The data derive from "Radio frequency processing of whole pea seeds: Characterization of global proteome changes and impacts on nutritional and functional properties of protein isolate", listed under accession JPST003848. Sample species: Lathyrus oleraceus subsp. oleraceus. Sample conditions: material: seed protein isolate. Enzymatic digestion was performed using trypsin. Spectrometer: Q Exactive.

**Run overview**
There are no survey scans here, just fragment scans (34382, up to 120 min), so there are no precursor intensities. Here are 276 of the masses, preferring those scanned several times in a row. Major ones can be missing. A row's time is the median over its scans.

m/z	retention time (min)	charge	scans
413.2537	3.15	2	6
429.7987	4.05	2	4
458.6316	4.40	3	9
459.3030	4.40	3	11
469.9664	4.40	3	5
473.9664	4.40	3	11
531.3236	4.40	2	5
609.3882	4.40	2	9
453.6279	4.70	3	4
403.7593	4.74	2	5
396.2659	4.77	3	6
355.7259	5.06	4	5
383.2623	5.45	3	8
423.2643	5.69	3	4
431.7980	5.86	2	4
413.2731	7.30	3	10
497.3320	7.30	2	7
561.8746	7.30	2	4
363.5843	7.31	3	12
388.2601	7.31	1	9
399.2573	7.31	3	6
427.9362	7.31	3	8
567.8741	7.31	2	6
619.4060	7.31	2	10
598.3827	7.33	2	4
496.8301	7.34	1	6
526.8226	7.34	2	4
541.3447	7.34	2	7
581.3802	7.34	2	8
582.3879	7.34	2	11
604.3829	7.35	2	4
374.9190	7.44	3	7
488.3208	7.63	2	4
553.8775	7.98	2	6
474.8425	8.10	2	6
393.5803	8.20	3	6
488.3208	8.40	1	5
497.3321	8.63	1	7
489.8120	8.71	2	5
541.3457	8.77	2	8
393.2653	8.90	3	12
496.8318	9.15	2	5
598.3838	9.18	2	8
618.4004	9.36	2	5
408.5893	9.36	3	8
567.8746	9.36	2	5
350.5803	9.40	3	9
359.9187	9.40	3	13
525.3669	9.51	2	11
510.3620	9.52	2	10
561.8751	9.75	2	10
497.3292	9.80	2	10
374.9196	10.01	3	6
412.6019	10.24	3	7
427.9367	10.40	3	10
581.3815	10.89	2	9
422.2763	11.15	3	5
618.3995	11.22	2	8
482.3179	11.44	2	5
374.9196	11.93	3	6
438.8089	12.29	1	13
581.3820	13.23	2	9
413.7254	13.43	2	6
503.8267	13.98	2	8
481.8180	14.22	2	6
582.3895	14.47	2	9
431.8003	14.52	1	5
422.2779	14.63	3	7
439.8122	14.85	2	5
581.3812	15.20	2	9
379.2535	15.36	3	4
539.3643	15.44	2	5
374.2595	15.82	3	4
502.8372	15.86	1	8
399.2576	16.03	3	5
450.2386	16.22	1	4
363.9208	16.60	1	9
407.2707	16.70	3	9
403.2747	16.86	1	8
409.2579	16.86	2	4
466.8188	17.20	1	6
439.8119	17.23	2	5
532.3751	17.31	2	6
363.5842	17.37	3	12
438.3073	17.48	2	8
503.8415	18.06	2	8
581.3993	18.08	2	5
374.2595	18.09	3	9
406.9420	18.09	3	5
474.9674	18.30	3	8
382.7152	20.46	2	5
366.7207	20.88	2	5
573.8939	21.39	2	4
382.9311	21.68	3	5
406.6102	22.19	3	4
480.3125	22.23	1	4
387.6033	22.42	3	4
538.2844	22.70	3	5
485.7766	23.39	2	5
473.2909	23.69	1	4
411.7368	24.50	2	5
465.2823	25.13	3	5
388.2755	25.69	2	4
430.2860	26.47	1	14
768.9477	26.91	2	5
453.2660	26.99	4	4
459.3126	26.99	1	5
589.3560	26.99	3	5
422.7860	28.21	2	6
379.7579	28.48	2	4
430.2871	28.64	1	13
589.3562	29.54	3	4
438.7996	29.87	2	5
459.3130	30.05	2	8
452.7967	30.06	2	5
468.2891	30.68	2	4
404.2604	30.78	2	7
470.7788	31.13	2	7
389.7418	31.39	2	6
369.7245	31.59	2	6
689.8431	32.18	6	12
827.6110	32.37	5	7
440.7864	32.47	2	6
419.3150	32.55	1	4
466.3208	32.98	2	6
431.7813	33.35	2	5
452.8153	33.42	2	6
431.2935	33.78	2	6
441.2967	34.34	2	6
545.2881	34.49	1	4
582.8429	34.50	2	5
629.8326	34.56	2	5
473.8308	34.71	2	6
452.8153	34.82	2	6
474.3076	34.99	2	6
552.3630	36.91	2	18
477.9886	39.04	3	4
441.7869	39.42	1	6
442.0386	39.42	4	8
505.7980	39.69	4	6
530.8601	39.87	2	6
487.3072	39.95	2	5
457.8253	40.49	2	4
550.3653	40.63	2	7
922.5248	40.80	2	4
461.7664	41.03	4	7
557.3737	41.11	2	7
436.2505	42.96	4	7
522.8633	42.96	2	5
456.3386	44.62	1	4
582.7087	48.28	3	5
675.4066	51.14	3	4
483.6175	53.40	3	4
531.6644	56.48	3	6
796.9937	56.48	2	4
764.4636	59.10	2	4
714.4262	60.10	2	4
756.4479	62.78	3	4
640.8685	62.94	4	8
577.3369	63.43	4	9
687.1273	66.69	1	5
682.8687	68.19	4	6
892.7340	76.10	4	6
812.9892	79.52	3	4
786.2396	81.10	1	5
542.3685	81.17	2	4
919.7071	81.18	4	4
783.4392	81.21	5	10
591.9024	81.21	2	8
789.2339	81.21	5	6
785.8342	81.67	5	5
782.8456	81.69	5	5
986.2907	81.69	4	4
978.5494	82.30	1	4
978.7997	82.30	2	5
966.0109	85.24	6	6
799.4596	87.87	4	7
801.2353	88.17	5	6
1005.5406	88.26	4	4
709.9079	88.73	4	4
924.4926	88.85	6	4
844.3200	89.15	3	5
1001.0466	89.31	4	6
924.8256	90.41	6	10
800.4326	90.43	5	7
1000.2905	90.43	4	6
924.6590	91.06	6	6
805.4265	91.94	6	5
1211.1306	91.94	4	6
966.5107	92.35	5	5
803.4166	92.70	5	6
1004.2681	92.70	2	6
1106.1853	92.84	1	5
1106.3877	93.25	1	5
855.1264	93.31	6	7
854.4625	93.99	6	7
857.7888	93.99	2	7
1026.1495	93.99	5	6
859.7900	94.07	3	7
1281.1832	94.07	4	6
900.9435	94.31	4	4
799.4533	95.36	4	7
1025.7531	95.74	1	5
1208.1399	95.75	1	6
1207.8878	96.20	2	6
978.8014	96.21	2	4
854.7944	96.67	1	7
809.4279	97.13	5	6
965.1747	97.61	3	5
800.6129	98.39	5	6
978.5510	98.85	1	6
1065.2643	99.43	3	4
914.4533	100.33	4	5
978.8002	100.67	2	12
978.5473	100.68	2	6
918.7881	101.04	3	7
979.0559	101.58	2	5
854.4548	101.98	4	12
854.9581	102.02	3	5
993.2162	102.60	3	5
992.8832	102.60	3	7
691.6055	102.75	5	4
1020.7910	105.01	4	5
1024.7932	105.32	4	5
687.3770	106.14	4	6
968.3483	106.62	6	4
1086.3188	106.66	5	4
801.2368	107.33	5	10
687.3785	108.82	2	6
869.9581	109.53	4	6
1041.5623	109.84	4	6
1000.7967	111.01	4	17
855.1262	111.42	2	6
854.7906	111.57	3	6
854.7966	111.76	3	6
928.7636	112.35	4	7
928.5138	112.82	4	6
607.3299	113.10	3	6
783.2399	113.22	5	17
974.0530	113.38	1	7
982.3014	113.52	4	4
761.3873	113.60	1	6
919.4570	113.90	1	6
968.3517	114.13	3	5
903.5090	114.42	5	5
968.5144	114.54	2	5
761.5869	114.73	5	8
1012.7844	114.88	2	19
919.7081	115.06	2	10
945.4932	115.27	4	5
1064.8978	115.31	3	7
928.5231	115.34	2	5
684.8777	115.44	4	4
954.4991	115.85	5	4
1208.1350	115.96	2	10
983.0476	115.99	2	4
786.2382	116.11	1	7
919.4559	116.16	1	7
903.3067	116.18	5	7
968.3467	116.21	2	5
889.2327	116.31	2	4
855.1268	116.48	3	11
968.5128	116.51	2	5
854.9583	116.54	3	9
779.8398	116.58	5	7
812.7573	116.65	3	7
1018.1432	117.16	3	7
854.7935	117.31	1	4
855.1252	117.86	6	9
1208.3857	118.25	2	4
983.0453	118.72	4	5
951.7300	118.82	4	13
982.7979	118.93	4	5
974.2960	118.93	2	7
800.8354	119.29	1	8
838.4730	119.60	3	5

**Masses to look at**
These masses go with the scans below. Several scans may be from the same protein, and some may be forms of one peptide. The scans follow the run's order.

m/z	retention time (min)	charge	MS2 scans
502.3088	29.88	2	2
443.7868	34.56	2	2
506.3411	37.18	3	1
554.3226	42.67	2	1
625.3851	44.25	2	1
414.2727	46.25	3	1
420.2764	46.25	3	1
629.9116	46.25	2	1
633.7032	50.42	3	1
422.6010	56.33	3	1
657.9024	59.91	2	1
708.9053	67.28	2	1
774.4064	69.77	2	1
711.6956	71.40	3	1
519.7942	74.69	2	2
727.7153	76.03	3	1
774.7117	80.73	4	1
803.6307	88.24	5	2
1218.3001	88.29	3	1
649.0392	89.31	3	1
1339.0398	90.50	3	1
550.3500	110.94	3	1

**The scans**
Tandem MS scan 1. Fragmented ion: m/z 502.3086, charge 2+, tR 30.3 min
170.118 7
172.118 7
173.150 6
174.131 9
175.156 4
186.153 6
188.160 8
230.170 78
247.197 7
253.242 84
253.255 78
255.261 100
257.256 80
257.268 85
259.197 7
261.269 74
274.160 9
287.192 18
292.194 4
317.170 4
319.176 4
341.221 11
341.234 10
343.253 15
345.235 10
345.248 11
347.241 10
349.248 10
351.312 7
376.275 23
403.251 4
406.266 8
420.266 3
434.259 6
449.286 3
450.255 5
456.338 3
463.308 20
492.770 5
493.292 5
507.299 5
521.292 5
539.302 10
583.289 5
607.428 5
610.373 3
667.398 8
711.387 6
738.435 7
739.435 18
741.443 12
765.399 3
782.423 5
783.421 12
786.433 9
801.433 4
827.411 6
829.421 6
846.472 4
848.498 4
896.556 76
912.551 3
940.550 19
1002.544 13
Top hit: (+229.16)-ILQSTGR (leaning, 75%) or other (doubtful, 25%)
Source protein: CCT-beta (KIW84_034237, A0A9D4XY30), if the peptide is right
Identified fragments: 343.253 b1 | 456.338 b2 | 230.170 tag ion

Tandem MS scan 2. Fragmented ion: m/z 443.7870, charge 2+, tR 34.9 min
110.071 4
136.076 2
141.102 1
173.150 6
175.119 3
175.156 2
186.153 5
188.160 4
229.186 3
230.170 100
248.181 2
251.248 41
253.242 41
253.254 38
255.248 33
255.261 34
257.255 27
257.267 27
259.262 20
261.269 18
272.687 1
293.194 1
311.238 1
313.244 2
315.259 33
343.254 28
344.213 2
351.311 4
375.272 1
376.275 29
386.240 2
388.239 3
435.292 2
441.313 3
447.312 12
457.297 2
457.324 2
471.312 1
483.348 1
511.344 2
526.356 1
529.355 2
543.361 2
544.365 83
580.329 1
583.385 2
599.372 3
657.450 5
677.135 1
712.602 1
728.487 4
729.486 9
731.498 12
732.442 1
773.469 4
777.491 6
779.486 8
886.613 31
Top hit: (+229.16)-AGLAGLR (tentative, 45%) or other (tentative, 55%)
Source protein: histidinol-phosphate transaminase (KIW84_012469, A0A9D5BHR9), if the peptide is right
Identified fragments: 175.119 y1 | 529.355 y5 | 471.312 b3 | 599.372 b5 | 230.170 tag ion

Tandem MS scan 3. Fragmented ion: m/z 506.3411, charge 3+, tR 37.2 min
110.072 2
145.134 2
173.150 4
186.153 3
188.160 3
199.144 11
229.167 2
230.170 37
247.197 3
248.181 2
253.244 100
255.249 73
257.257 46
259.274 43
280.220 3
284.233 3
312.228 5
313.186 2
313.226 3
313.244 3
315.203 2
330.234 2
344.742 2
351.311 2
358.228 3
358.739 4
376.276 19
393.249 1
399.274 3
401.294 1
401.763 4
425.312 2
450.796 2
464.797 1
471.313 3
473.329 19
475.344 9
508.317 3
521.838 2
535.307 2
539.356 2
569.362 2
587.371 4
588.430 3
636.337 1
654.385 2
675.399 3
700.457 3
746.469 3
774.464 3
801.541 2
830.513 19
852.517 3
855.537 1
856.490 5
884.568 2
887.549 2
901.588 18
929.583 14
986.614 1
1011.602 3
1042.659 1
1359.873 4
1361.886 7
Top hit: (+229.16)-K(+229.16)ENVLVK(+229.16) (fairly confident, 90%)
Source protein: Uncharacterized protein (KIW84_070549, A0A9D4VH08)
Identified fragments: 376.276 y1 | 475.344 y2 | 588.430 y3 | 801.541 y5 | 358.739 b2^2 | 830.513 b3 | 929.583 b4 | 1042.659 b5 | 521.838 b5^2 | 901.588 a4 | 230.170 tag ion

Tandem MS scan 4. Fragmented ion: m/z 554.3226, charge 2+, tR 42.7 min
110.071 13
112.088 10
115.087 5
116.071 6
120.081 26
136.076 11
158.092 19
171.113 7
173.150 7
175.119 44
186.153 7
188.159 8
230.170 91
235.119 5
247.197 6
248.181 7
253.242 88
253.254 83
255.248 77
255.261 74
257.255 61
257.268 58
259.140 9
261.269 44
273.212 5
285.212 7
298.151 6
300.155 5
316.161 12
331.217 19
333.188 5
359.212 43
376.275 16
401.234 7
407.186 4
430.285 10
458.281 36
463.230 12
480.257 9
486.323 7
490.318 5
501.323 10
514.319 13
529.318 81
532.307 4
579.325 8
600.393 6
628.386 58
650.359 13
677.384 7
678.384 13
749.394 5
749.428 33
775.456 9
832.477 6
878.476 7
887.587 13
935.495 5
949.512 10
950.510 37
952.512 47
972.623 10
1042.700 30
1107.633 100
Top hit: (+229.16)-EVAVFGTR (confident, 99%)
Source protein: Glyceraldehyde-3-phosphate dehydrogenase (KIW84_052836, A0A9D4WR48)
Identified fragments: 175.119 y1 | 333.188 y3 | 480.257 y4 | 579.325 y5 | 650.359 y6 | 749.428 y7 | 359.212 b1 | 458.281 b2 | 529.318 b3 | 628.386 b4 | 775.456 b5 | 832.477 b6 | 158.092 y1-NH3 | 259.140 y2-NH3 | 316.161 y3-NH3 | 463.230 y4-NH3 | 331.217 a1 | 430.285 a2 | 501.323 a3 | 600.393 a4 | 1107.633 parent | 112.088 R-NH3 immonium | 120.081 F immonium | 230.170 tag ion

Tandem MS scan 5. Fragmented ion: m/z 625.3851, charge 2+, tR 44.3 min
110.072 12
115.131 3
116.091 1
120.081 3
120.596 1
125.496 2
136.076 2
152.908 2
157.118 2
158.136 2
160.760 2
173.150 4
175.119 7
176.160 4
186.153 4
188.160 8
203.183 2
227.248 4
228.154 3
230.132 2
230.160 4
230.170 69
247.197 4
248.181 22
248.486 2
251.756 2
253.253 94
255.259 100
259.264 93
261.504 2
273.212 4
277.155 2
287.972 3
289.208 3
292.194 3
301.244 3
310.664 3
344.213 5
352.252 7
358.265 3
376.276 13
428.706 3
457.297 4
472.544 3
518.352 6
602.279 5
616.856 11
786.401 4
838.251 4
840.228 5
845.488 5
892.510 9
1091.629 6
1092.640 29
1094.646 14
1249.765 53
Top hit: none found

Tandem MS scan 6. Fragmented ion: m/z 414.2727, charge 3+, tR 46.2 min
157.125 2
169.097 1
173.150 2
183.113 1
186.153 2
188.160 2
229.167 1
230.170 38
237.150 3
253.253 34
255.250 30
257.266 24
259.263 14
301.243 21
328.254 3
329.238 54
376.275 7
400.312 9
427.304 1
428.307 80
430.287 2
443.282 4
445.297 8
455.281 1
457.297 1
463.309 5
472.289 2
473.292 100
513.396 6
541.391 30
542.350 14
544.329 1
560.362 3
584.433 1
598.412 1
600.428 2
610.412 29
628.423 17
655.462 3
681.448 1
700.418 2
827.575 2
Top hit: (+229.16)-VVIS(-18.01)APSK(+229.16) (doubtful, 35%) or (+229.16)-VVISAPS(-18.01)K(+229.16) (doubtful, 35%) or other (doubtful, 30%)
Too few site-determining ions to place the modification firmly.
Source protein: Glyceraldehyde-3-phosphate dehydrogenase (KIW84_052836, A0A9D4WR48), if the peptide is right
Identified fragments (first sequence): 376.275 y1 | 463.309 y2 | 560.362 y3 | 700.418 y5 | 329.238 b1 | 428.307 b2 | 541.391 b3 | 610.412 b4 | 681.448 b5 | 445.297 y2-H2O | 542.350 y3-H2O | 301.243 a1 | 400.312 a2 | 513.396 a3 | 169.097 int. AP | 183.113 int. IS(-18.01) | 230.170 tag ion

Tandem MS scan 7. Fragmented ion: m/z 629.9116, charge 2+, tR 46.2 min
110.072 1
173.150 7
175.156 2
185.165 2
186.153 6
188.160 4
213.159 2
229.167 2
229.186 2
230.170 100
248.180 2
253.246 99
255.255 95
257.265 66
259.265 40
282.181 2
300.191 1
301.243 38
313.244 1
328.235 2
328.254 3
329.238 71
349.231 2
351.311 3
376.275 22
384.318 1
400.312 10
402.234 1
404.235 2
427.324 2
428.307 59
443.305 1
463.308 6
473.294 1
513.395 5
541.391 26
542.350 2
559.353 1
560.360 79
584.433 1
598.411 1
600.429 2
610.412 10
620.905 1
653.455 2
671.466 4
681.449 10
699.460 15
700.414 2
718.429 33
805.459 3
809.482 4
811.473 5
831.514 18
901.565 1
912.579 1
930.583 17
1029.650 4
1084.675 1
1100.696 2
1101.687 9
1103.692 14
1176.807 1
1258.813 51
Top hit: (+229.16)-VVISAPSK(+229.16) (confident, 99%)
Source protein: Glyceraldehyde-3-phosphate dehydrogenase (KIW84_052836, A0A9D4WR48)
Identified fragments: 376.275 y1 | 463.308 y2 | 560.360 y3 | 718.429 y5 | 831.514 y6 | 930.583 y7 | 329.238 b1 | 428.307 b2 | 541.391 b3 | 699.460 b5 | 542.350 y3-H2O | 700.414 y5-H2O | 912.579 y7-H2O | 610.412 b4-H2O | 681.449 b5-H2O | 301.243 a1 | 400.312 a2 | 513.395 a3 | 671.466 a5 | 620.905 parent-H2O^2 | 1258.813 parent | 185.165 int. VI-CO | 213.159 int. VI | 282.181 int. VIS-H2O | 300.191 int. VIS | 230.170 tag ion

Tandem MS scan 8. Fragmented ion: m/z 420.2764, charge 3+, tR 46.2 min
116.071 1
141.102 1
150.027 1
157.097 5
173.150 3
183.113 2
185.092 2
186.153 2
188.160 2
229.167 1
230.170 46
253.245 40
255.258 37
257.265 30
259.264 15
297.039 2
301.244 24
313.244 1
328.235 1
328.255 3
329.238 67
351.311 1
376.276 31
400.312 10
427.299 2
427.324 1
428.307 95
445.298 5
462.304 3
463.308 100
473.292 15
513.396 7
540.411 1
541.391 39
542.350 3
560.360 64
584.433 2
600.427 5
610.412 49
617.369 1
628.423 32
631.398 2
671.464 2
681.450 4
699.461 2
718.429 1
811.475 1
The same neutral mass as scan 7, in a different charge state and at about the same time. Recurring here: scan 7's b1, b2, b3, b5, y1, y2, y3 and y5.
Top hit: (+229.16)-VVISAPSK(+229.16) (confident, 99%)
Source protein: Glyceraldehyde-3-phosphate dehydrogenase (KIW84_052836, A0A9D4WR48)
Identified fragments: 376.276 y1 | 463.308 y2 | 560.360 y3 | 631.398 y4 | 718.429 y5 | 329.238 b1 | 428.307 b2 | 541.391 b3 | 628.423 b4 | 699.461 b5 | 445.298 y2-H2O | 542.350 y3-H2O | 610.412 b4-H2O | 681.450 b5-H2O | 301.244 a1 | 400.312 a2 | 513.396 a3 | 600.427 a4 | 671.464 a5 | 157.097 int. PS-CO | 185.092 int. PS | 230.170 tag ion

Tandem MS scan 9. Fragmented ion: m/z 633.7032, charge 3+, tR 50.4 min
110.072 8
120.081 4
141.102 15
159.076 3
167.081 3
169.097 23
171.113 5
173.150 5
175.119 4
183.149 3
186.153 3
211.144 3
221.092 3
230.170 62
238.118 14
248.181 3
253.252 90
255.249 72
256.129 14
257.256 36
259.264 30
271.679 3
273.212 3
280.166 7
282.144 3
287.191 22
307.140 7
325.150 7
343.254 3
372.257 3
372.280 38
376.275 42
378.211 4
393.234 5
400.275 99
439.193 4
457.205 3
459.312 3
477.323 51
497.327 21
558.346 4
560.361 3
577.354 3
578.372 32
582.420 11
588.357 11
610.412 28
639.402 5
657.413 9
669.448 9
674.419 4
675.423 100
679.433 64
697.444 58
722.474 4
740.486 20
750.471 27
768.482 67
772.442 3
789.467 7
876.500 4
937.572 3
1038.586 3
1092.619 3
Top hit: (+229.16)-GIPLSAPASSNPTTK(+229.16) (confident, 99%)
Source protein: Altered inheritance of mitochondria protein 1 (KIW84_011109, A0A9D5BC66)
Identified fragments: 376.275 y1 | 477.323 y2 | 578.372 y3 | 675.423 y4 | 789.467 y5 | 876.500 y6 | 287.191 b1 | 400.275 b2 | 497.327 b3 | 610.412 b4 | 697.444 b5 | 768.482 b6 | 459.312 y2-H2O | 560.361 y3-H2O | 657.413 y4-H2O | 772.442 y5-NH3 | 679.433 b5-H2O | 750.471 b6-H2O | 1092.619 b10-H2O | 372.280 a2 | 582.420 a4 | 669.448 a5 | 740.486 a6 | 141.102 int. AP-CO | 159.076 int. SA | 169.097 int. AP | 183.149 int. IP-CO | 211.144 int. IP | 238.118 int. SAP-H2O | 256.129 int. SAP | 457.205 int. PASSN | 230.170 tag ion

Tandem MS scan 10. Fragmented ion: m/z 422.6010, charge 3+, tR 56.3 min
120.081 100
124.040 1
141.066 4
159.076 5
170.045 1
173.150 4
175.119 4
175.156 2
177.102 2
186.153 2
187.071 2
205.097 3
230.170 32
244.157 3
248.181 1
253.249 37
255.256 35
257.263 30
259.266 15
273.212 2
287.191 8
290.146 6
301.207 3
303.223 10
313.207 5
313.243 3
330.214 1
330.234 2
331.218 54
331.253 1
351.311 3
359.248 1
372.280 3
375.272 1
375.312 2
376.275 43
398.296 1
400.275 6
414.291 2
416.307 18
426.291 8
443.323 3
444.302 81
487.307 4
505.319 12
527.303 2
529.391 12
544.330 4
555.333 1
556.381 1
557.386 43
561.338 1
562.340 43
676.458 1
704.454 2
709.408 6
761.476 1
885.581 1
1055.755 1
Top hit: (+229.16)-TLLFGEK(+229.16) (confident, 99%)
Source protein: Glyceraldehyde-3-phosphate dehydrogenase (KIW84_052836, A0A9D4WR48)
Identified fragments: 376.275 y1 | 505.319 y2 | 562.340 y3 | 709.408 y4 | 331.218 b1 | 444.302 b2 | 557.386 b3 | 704.454 b4 | 761.476 b5 | 359.248 y1-NH3 | 487.307 y2-H2O | 244.157 y2-H2O^2 | 544.330 y3-H2O | 426.291 b2-H2O | 303.223 a1 | 416.307 a2 | 529.391 a3 | 676.458 a4 | 159.076 int. GE-CO | 177.102 int. FG-CO | 187.071 int. GE | 205.097 int. FG | 120.081 F immonium | 230.170 tag ion

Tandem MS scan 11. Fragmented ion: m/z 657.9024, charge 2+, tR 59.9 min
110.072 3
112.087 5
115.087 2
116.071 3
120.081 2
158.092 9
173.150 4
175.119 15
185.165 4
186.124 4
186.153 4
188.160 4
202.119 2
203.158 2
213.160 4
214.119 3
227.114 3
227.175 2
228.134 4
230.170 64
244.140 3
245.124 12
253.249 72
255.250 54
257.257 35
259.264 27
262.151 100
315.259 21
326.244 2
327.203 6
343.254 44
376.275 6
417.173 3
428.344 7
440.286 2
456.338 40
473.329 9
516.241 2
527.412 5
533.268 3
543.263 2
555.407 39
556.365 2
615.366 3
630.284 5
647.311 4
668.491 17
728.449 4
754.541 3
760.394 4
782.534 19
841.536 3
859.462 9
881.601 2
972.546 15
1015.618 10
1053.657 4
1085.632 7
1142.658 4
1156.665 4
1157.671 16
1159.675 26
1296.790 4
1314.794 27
Top hit: (+229.16)-LIVINVGDSR (confident, 99%)
Source protein: protein-serine/threonine phosphatase (KIW84_072364, A0A9D4ZU94)
Identified fragments: 175.119 y1 | 262.151 y2 | 533.268 y5 | 647.311 y6 | 760.394 y7 | 859.462 y8 | 972.546 y9 | 343.254 b1 | 456.338 b2 | 555.407 b3 | 668.491 b4 | 782.534 b5 | 881.601 b6 | 1053.657 b8 | 158.092 y1-NH3 | 244.140 y2-H2O | 245.124 y2-NH3 | 417.173 y4-NH3 | 516.241 y5-NH3 | 630.284 y6-NH3 | 315.259 a1 | 428.344 a2 | 527.412 a3 | 754.541 a5 | 1314.794 parent | 185.165 int. IV-CO | 186.124 int. NV-CO | 213.160 int. IV | 214.119 int. NV | 228.134 int. IN | 326.244 int. IVI | 327.203 int. VIN | 440.286 int. IVIN | 112.087 R-NH3 immonium | 230.170 tag ion

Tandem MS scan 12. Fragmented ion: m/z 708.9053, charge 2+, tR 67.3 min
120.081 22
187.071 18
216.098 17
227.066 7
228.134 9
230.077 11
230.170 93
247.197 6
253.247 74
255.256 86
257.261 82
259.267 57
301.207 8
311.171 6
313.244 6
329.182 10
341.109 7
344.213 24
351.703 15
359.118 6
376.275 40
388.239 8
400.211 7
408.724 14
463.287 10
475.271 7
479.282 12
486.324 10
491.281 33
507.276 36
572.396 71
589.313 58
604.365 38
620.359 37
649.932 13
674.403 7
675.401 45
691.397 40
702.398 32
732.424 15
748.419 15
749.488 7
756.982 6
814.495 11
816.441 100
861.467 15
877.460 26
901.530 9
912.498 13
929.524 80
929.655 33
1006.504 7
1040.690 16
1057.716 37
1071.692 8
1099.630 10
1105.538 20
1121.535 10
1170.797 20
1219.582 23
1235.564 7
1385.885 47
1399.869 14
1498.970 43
Top hit: no peptide assigned

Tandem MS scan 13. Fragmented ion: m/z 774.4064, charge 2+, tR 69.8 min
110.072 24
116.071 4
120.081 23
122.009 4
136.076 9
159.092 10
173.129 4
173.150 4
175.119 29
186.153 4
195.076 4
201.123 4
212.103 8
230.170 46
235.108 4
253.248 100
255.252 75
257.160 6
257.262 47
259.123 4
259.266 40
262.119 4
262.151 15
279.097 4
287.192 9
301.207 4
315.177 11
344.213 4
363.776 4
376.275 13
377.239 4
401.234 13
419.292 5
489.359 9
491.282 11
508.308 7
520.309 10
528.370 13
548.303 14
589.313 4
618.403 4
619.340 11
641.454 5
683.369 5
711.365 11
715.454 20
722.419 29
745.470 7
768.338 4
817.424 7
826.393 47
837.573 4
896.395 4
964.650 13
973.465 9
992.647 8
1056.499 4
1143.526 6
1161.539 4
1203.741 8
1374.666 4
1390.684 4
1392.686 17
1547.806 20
Top hit: (+229.16)-GNFYDFTSLVR (confident, 99%)
Source protein: Vacuolar protein sorting-associated protein 26A (KIW84_045968, A0A9D5ASI5)
Identified fragments: 175.119 y1 | 722.419 y6 | 287.192 b1 | 401.234 b2 | 548.303 b3 | 711.365 b4 | 826.393 b5 | 973.465 b6 | 1161.539 b8 | 257.160 y2-NH3 | 1056.499 b7-H2O | 1143.526 b8-H2O | 520.309 a3 | 683.369 a4 | 1547.806 parent | 120.081 F immonium | 136.076 Y immonium | 230.170 tag ion

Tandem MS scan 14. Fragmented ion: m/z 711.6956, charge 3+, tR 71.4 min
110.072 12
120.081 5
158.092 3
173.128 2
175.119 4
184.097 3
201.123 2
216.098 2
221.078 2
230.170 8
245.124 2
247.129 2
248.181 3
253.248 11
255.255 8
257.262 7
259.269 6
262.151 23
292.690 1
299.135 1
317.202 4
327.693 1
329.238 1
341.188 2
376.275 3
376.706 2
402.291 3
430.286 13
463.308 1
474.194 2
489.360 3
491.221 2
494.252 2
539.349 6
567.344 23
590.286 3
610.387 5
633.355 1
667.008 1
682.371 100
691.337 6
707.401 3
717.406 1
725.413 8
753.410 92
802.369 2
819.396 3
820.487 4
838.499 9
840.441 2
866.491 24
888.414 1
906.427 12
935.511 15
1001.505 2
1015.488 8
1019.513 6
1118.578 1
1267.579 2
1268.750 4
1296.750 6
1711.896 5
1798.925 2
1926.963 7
Top hit: [+229.1629]-SLHDALC[+45.9877]VLSQTVNDSR (fairly confident, 90%)
Source protein: CCT-beta (KIW84_034237, A0A9D4XY30)
Identified fragments: 175.119 y1 | 262.151 y2 | 491.221 y4 | 590.286 y5 | 691.337 y6 | 819.396 y7 | 906.427 y8 | 1019.513 y9 | 1118.578 y10 | 1267.579 y11 | 317.202 b1 | 430.286 b2 | 567.344 b3 | 682.371 b4 | 753.410 b5 | 866.491 b6 | 1015.488 b7 | 158.092 y1-NH3 | 245.124 y2-NH3 | 474.194 y4-NH3 | 802.369 y7-NH3 | 888.414 y8-H2O | 1001.505 y9-H2O | 402.291 a2 | 539.349 a3 | 725.413 a5 | 838.499 a6 | 173.128 int. LS-CO | 201.123 int. LS | 216.098 int. SQ | 110.072 H immonium | 230.170 tag ion

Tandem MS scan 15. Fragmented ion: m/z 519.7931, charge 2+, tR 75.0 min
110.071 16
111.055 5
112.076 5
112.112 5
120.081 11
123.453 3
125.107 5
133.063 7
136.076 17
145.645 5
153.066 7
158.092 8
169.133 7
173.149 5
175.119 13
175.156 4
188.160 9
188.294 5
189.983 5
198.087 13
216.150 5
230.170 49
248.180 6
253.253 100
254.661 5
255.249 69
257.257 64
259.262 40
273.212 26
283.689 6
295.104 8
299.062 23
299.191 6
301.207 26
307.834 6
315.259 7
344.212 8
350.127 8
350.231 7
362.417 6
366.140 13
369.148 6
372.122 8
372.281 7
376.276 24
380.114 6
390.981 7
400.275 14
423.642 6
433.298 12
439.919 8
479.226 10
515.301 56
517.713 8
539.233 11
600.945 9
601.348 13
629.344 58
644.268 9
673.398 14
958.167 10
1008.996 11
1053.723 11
Top hit: no confident match

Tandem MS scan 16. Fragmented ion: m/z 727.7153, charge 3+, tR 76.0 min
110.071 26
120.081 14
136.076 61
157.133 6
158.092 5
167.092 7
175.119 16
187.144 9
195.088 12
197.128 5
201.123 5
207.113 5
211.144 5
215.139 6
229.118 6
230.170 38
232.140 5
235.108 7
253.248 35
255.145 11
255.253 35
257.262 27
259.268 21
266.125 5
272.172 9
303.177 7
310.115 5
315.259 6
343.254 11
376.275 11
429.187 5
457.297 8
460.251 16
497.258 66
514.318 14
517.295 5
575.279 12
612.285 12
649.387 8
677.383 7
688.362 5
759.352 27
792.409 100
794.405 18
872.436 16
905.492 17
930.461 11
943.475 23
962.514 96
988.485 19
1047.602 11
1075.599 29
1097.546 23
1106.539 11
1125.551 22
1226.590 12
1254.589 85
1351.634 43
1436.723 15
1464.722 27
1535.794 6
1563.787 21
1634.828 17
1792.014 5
Top hit: (+229.16)-LNGYDLGLYAIFDGHAGR (confident, 99%)
Source protein: protein-serine/threonine phosphatase (KIW84_072364, A0A9D4ZU94)
Identified fragments: 175.119 y1 | 232.140 y2 | 303.177 y3 | 497.258 y5 | 612.285 y6 | 759.352 y7 | 872.436 y8 | 943.475 y9 | 1106.539 y10 | 343.254 b1 | 457.297 b2 | 514.318 b3 | 677.383 b4 | 792.409 b5 | 905.492 b6 | 962.514 b7 | 1075.599 b8 | 158.092 y1-NH3 | 315.259 a1 | 649.387 a4 | 1047.602 a8 | 167.092 int. GH-CO | 195.088 int. GH | 201.123 int. DL-CO | 207.113 int. YA-CO | 229.118 int. DL | 235.108 int. YA | 266.125 int. GHA | 310.115 int. DGH | 110.071 H immonium | 120.081 F immonium | 136.076 Y immonium | 230.170 tag ion

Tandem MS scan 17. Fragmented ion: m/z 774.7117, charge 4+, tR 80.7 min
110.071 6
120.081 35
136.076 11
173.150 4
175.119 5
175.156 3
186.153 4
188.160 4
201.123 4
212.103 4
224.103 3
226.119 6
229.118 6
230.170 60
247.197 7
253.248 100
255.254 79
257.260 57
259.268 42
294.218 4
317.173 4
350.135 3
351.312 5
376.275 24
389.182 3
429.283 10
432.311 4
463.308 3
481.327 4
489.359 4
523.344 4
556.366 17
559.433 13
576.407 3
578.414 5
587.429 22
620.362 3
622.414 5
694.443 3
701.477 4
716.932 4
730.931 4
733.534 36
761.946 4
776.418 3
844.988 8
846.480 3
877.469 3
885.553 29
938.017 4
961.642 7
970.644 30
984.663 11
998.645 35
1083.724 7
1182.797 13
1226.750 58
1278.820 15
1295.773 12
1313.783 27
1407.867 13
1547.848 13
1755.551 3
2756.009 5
Top hit: (+229.16)-K(+229.16)PGGSLIDSFLDEGFILDK(+229.16)K(+229.16) (confident, 99%)
Source protein: CCT-beta (KIW84_034237, A0A9D4XY30)
Identified fragments: 376.275 y1 | 733.534 y2 | 961.642 y4 | 481.327 y4^2 | 1278.820 y7 | 1407.867 y8 | 761.946 y9^2 | 587.429 b1 | 294.218 b1^2 | 885.553 b5 | 998.645 b6 | 556.366 b7^2 | 1226.750 b8 | 1313.783 b9 | 730.931 b10^2 | 844.988 b12^2 | 938.017 b14^2 | 1295.773 b9-H2O | 559.433 a1 | 970.644 a6 | 212.103 int. PGG | 350.135 int. DSF | 120.081 F immonium | 230.170 tag ion

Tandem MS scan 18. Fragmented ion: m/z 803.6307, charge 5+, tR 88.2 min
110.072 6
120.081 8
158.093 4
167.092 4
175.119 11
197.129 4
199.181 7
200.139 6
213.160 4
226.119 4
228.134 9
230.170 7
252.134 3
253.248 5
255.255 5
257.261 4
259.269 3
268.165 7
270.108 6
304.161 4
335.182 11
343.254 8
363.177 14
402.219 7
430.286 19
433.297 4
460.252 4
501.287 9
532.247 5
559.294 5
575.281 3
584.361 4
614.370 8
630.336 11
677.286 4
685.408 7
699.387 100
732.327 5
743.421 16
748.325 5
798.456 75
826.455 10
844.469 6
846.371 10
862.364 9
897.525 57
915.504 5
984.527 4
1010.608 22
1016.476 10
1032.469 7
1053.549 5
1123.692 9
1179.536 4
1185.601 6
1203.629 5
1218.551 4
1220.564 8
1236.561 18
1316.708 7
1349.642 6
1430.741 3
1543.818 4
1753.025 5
Top hit: (+229.16)-LSPGDVFVIPAGHPVAINASSDLNLIGLGINAENNER via the M+1 peak (tentative, 40%) or (+229.16)-LSPGDVFVIPAGHPVAIN(+0.98)ASSDLNLIGLGINAENNER (doubtful, 25%) or (+229.16)-LSPGDVFVIPAGHPVAINASSDLN(+0.98)LIGLGINAENNER (doubtful, 20%) or other (doubtful, 15%)
Either deamidation, or the instrument picked a heavier isotope.
Source protein: Provicilin (P02854)
Identified fragments (first sequence): 175.119 y1 | 304.161 y2 | 532.247 y4 | 732.327 y6 | 846.371 y7 | 1016.476 y9 | 343.254 b1 | 430.286 b2 | 584.361 b4 | 699.387 b5 | 798.456 b6 | 158.093 y1-NH3 | 197.129 int. PV | 200.139 int. IN-CO | 213.160 int. VI | 226.119 int. PAG | 228.134 int. IN | 268.165 int. PVA | 270.108 int. PGD | 363.177 int. PAGH | 110.072 H immonium | 120.081 F immonium | 230.170 tag ion

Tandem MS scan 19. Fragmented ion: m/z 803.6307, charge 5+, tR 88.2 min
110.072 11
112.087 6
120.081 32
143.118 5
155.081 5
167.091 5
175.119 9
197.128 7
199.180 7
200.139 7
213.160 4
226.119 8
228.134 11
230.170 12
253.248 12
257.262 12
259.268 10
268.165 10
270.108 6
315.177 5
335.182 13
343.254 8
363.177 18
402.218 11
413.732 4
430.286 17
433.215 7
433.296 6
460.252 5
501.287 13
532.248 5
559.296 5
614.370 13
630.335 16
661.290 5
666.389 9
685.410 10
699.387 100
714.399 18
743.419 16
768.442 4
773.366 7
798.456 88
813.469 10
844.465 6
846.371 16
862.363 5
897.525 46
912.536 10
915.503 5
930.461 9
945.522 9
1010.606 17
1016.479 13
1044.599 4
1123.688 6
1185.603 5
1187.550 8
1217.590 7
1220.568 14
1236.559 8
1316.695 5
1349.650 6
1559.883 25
Top hit: (+229.16)-LSPGDVFVIPAGHPVAINASSDLNLIGLGINAENNER via the M+1 peak (tentative, 40%) or (+229.16)-LSPGDVFVIPAGHPVAIN(+0.98)ASSDLNLIGLGINAENNER (doubtful, 30%) or (+229.16)-LSPGDVFVIPAGHPVAINASSDLN(+0.98)LIGLGINAENNER (doubtful, 20%)
Either deamidation, or the instrument picked a heavier isotope.
Source protein: Provicilin (P02854)
Identified fragments (first sequence): 175.119 y1 | 532.248 y4 | 661.290 y5 | 846.371 y7 | 1016.479 y9 | 343.254 b1 | 430.286 b2 | 699.387 b5 | 798.456 b6 | 945.522 b7 | 1044.599 b8 | 226.119 int. PAG | 228.134 int. GLG | 268.165 int. PVA | 270.108 int. PGD | 363.177 int. PAGH | 559.296 int. PAGHPV | 110.072 H immonium | 112.087 R-NH3 immonium | 120.081 F immonium | 230.170 tag ion

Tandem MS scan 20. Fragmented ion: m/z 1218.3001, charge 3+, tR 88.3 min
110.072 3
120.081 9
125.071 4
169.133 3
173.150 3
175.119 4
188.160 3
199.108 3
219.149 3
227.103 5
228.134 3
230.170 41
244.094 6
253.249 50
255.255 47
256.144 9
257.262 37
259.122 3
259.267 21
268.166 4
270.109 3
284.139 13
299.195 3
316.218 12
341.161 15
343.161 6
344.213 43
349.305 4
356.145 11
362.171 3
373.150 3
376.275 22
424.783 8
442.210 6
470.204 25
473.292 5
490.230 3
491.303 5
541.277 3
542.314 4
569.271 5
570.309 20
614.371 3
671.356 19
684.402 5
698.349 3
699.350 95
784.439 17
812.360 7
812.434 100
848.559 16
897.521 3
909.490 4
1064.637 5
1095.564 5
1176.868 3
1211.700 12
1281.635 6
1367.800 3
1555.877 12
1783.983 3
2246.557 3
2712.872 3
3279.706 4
Top hit: (+229.16)-NPEEIPWGEVGADFVVESTGVFTDK(+229.16)DK(+229.16) (confident, 99%)
Source protein: Glyceraldehyde-3-phosphate dehydrogenase (KIW84_052836, A0A9D4WR48)
Identified fragments: 376.275 y1 | 491.303 y2 | 848.559 y3 | 424.783 y3^2 | 1064.637 y5 | 1211.700 y6 | 1367.800 y8 | 684.402 y8^2 | 1555.877 y10 | 1783.983 y12 | 344.213 b1 | 570.309 b3 | 699.350 b4 | 812.434 b5 | 909.490 b6 | 1095.564 b7 | 1281.635 b9 | 473.292 y2-H2O | 316.218 a1 | 542.314 a3 | 671.356 a4 | 784.439 a5 | 199.108 int. PE-CO | 227.103 int. PE | 228.134 int. VGA | 244.094 int. GAD | 256.144 int. PW-CO | 284.139 int. PW | 341.161 int. PWG | 343.161 int. GEVG | 356.145 int. PEE | 362.171 int. DFV | 373.150 int. WGE | 470.204 int. PWGE | 569.271 int. PWGEV | 120.081 F immonium | 230.170 tag ion

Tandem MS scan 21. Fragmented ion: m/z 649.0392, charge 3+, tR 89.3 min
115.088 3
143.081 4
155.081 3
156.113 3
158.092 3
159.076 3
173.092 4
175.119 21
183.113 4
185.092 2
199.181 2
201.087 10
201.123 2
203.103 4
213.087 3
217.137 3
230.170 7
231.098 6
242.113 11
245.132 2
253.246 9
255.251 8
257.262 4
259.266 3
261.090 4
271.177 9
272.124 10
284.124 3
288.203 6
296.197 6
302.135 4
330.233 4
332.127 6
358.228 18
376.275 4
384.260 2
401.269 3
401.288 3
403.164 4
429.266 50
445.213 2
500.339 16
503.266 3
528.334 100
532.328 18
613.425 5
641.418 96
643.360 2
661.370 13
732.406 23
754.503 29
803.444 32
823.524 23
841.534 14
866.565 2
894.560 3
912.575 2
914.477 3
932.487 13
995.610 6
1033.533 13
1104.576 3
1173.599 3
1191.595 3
Top hit: (+229.16)-QAVLLSATEAAEMILR (confident, 99%)
Source protein: CCT-beta (KIW84_034237, A0A9D4XY30)
Identified fragments: 175.119 y1 | 288.203 y2 | 401.288 y3 | 532.328 y4 | 661.370 y5 | 732.406 y6 | 803.444 y7 | 932.487 y8 | 1033.533 y9 | 1104.576 y10 | 1191.595 y11 | 358.228 b1 | 429.266 b2 | 528.334 b3 | 641.418 b4 | 754.503 b5 | 841.534 b6 | 912.575 b7 | 158.092 y1-NH3 | 271.177 y2-NH3 | 384.260 y3-NH3 | 914.477 y8-H2O | 1173.599 y11-H2O | 823.524 b6-H2O | 894.560 b7-H2O | 995.610 b8-H2O | 330.233 a1 | 401.269 a2 | 500.339 a3 | 613.425 a4 | 643.360 parent-NH3^3 | 115.088 int. AA-CO | 143.081 int. AA | 155.081 int. AT-H2O | 159.076 int. SA | 173.092 int. AT | 183.113 int. LS-H2O | 201.087 int. EA | 201.123 int. LS | 203.103 int. TE-CO | 213.087 int. TE-H2O | 217.137 int. MI-CO | 231.098 int. TE | 245.132 int. MI | 261.090 int. EM | 272.124 int. EAA | 284.124 int. ATE-H2O | 302.135 int. ATE | 332.127 int. AEM | 403.164 int. AAEM | 445.213 int. AEMI | 230.170 tag ion

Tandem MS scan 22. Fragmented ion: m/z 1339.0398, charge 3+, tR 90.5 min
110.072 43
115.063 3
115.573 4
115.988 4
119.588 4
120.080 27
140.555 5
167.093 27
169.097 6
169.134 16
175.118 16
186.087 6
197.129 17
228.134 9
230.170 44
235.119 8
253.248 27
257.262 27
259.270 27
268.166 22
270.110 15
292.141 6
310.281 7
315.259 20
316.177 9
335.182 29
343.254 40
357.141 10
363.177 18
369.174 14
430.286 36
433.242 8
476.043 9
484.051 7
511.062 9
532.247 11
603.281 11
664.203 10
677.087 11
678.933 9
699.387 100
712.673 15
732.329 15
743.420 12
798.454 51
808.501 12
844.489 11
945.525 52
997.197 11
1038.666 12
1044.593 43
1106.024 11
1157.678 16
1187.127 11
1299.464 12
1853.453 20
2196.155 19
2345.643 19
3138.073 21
Top hit: (+229.16)-LSPGDVFVIPAGHPVAINASSDLNLIGLGIN(+0.98)AENNER via the M+1 peak (tentative, 45%) or (+229.16)-LSPGDVFVIPAGHPVAIN(+0.98)ASSDLNLIGLGINAENNER via the M+1 peak (doubtful, 20%) or (+229.16)-LSPGDVFVIPAGHPVAINASSDLN(+0.98)LIGLGINAENNER via the M+1 peak (doubtful, 15%) or (+229.16)-LSPGDVFVIPAGHPVAINASSDLNLIGLGINAENNER via the M+2 peak (doubtful, 10%)
Either deamidation, or the instrument picked a heavier isotope.
Source protein: Provicilin (P02854)
Identified fragments (first sequence): 175.118 y1 | 532.247 y4 | 732.329 y6 | 343.254 b1 | 430.286 b2 | 699.387 b5 | 798.454 b6 | 945.525 b7 | 1044.593 b8 | 1157.678 b9 | 315.259 a1 | 169.097 int. PA | 169.134 int. PV-CO | 186.087 int. NA | 197.129 int. PV | 228.134 int. IN | 235.119 int. HP | 268.166 int. PVA | 270.110 int. PGD | 292.141 int. GHP | 357.141 int. SPGD | 363.177 int. PAGH | 369.174 int. PGDV | 110.072 H immonium | 120.080 F immonium | 230.170 tag ion

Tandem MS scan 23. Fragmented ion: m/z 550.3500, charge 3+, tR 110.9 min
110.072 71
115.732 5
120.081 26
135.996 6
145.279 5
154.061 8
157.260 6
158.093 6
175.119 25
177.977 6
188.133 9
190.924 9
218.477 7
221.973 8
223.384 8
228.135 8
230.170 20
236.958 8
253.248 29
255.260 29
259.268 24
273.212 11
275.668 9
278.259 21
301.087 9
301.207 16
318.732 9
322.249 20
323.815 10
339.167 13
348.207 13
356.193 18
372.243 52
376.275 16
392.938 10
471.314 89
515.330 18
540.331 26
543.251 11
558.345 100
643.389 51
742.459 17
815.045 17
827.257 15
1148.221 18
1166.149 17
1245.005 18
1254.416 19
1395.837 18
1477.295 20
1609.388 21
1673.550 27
Top hit: not identified

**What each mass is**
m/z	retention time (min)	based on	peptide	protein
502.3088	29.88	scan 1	(+229.16)-ILQSTGR (uncertain)	CCT-beta (A0A9D4XY30), if the peptide is right
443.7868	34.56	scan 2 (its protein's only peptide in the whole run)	(+229.16)-AGLAGLR (only a guess)	histidinol-phosphate transaminase (A0A9D5BHR9), if the peptide is right (rests on one peptide)
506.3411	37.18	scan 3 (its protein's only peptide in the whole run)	(+229.16)-K(+229.16)ENVLVK(+229.16)	Uncharacterized protein (A0A9D4VH08) (rests on one peptide)
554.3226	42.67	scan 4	(+229.16)-EVAVFGTR	Glyceraldehyde-3-phosphate dehydrogenase (A0A9D4WR48)
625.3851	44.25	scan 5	unlabelled	-
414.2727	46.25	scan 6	(+229.16)-VVIS(-18.01)APSK(+229.16) (only a guess)	Glyceraldehyde-3-phosphate dehydrogenase (A0A9D4WR48), if the peptide is right
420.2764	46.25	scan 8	(+229.16)-VVISAPSK(+229.16)	Glyceraldehyde-3-phosphate dehydrogenase (A0A9D4WR48)
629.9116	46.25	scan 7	(+229.16)-VVISAPSK(+229.16)	Glyceraldehyde-3-phosphate dehydrogenase (A0A9D4WR48)
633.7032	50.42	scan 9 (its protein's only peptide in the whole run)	(+229.16)-GIPLSAPASSNPTTK(+229.16)	Altered inheritance of mitochondria protein 1 (A0A9D5BC66) (rests on one peptide)
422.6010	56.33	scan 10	(+229.16)-TLLFGEK(+229.16)	Glyceraldehyde-3-phosphate dehydrogenase (A0A9D4WR48)
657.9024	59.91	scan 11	(+229.16)-LIVINVGDSR	protein-serine/threonine phosphatase (A0A9D4ZU94)
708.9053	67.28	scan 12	unlabelled	-
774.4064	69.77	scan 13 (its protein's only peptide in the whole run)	(+229.16)-GNFYDFTSLVR	Vacuolar protein sorting-associated protein 26A (A0A9D5ASI5) (rests on one peptide)
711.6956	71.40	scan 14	[+229.1629]-SLHDALC[+45.9877]VLSQTVNDSR	CCT-beta (A0A9D4XY30)
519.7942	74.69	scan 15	unlabelled	-
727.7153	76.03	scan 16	(+229.16)-LNGYDLGLYAIFDGHAGR	protein-serine/threonine phosphatase (A0A9D4ZU94)
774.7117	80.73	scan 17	(+229.16)-K(+229.16)PGGSLIDSFLDEGFILDK(+229.16)K(+229.16)	CCT-beta (A0A9D4XY30)
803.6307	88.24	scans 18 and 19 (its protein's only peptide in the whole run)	(+229.16)-LSPGDVFVIPAGHPVAINASSDLNLIGLGINAENNER via the M+1 peak (uncertain)	Provicilin (P02854) (rests on one peptide)
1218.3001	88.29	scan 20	(+229.16)-NPEEIPWGEVGADFVVESTGVFTDK(+229.16)DK(+229.16)	Glyceraldehyde-3-phosphate dehydrogenase (A0A9D4WR48)
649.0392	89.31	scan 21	(+229.16)-QAVLLSATEAAEMILR	CCT-beta (A0A9D4XY30)
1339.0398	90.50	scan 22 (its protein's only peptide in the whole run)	(+229.16)-LSPGDVFVIPAGHPVAINASSDLNLIGLGIN(+0.98)AENNER via the M+1 peak (uncertain)	Provicilin (P02854) (rests on one peptide)
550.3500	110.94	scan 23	unlabelled	-

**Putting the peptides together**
- Scans 4, 7, 8, 10 and 20: 4 peptides of Glyceraldehyde-3-phosphate dehydrogenase (KIW84_052836, A0A9D4WR48). These scans cover residues 71-112 and 124-131 of its 340 residues. Scan 6 may belong here too.
- Scans 11 and 16: 2 peptides of protein-serine/threonine phosphatase (KIW84_072364, A0A9D4ZU94). These scans cover residues 99-116 and 179-188 of its 320 residues.
- Scans 14, 17 and 21: 3 peptides of CCT-beta (KIW84_034237, A0A9D4XY30). These scans cover residues 199-218, 384-400 and 496-511 of its 527 residues. Scan 1 may belong here too.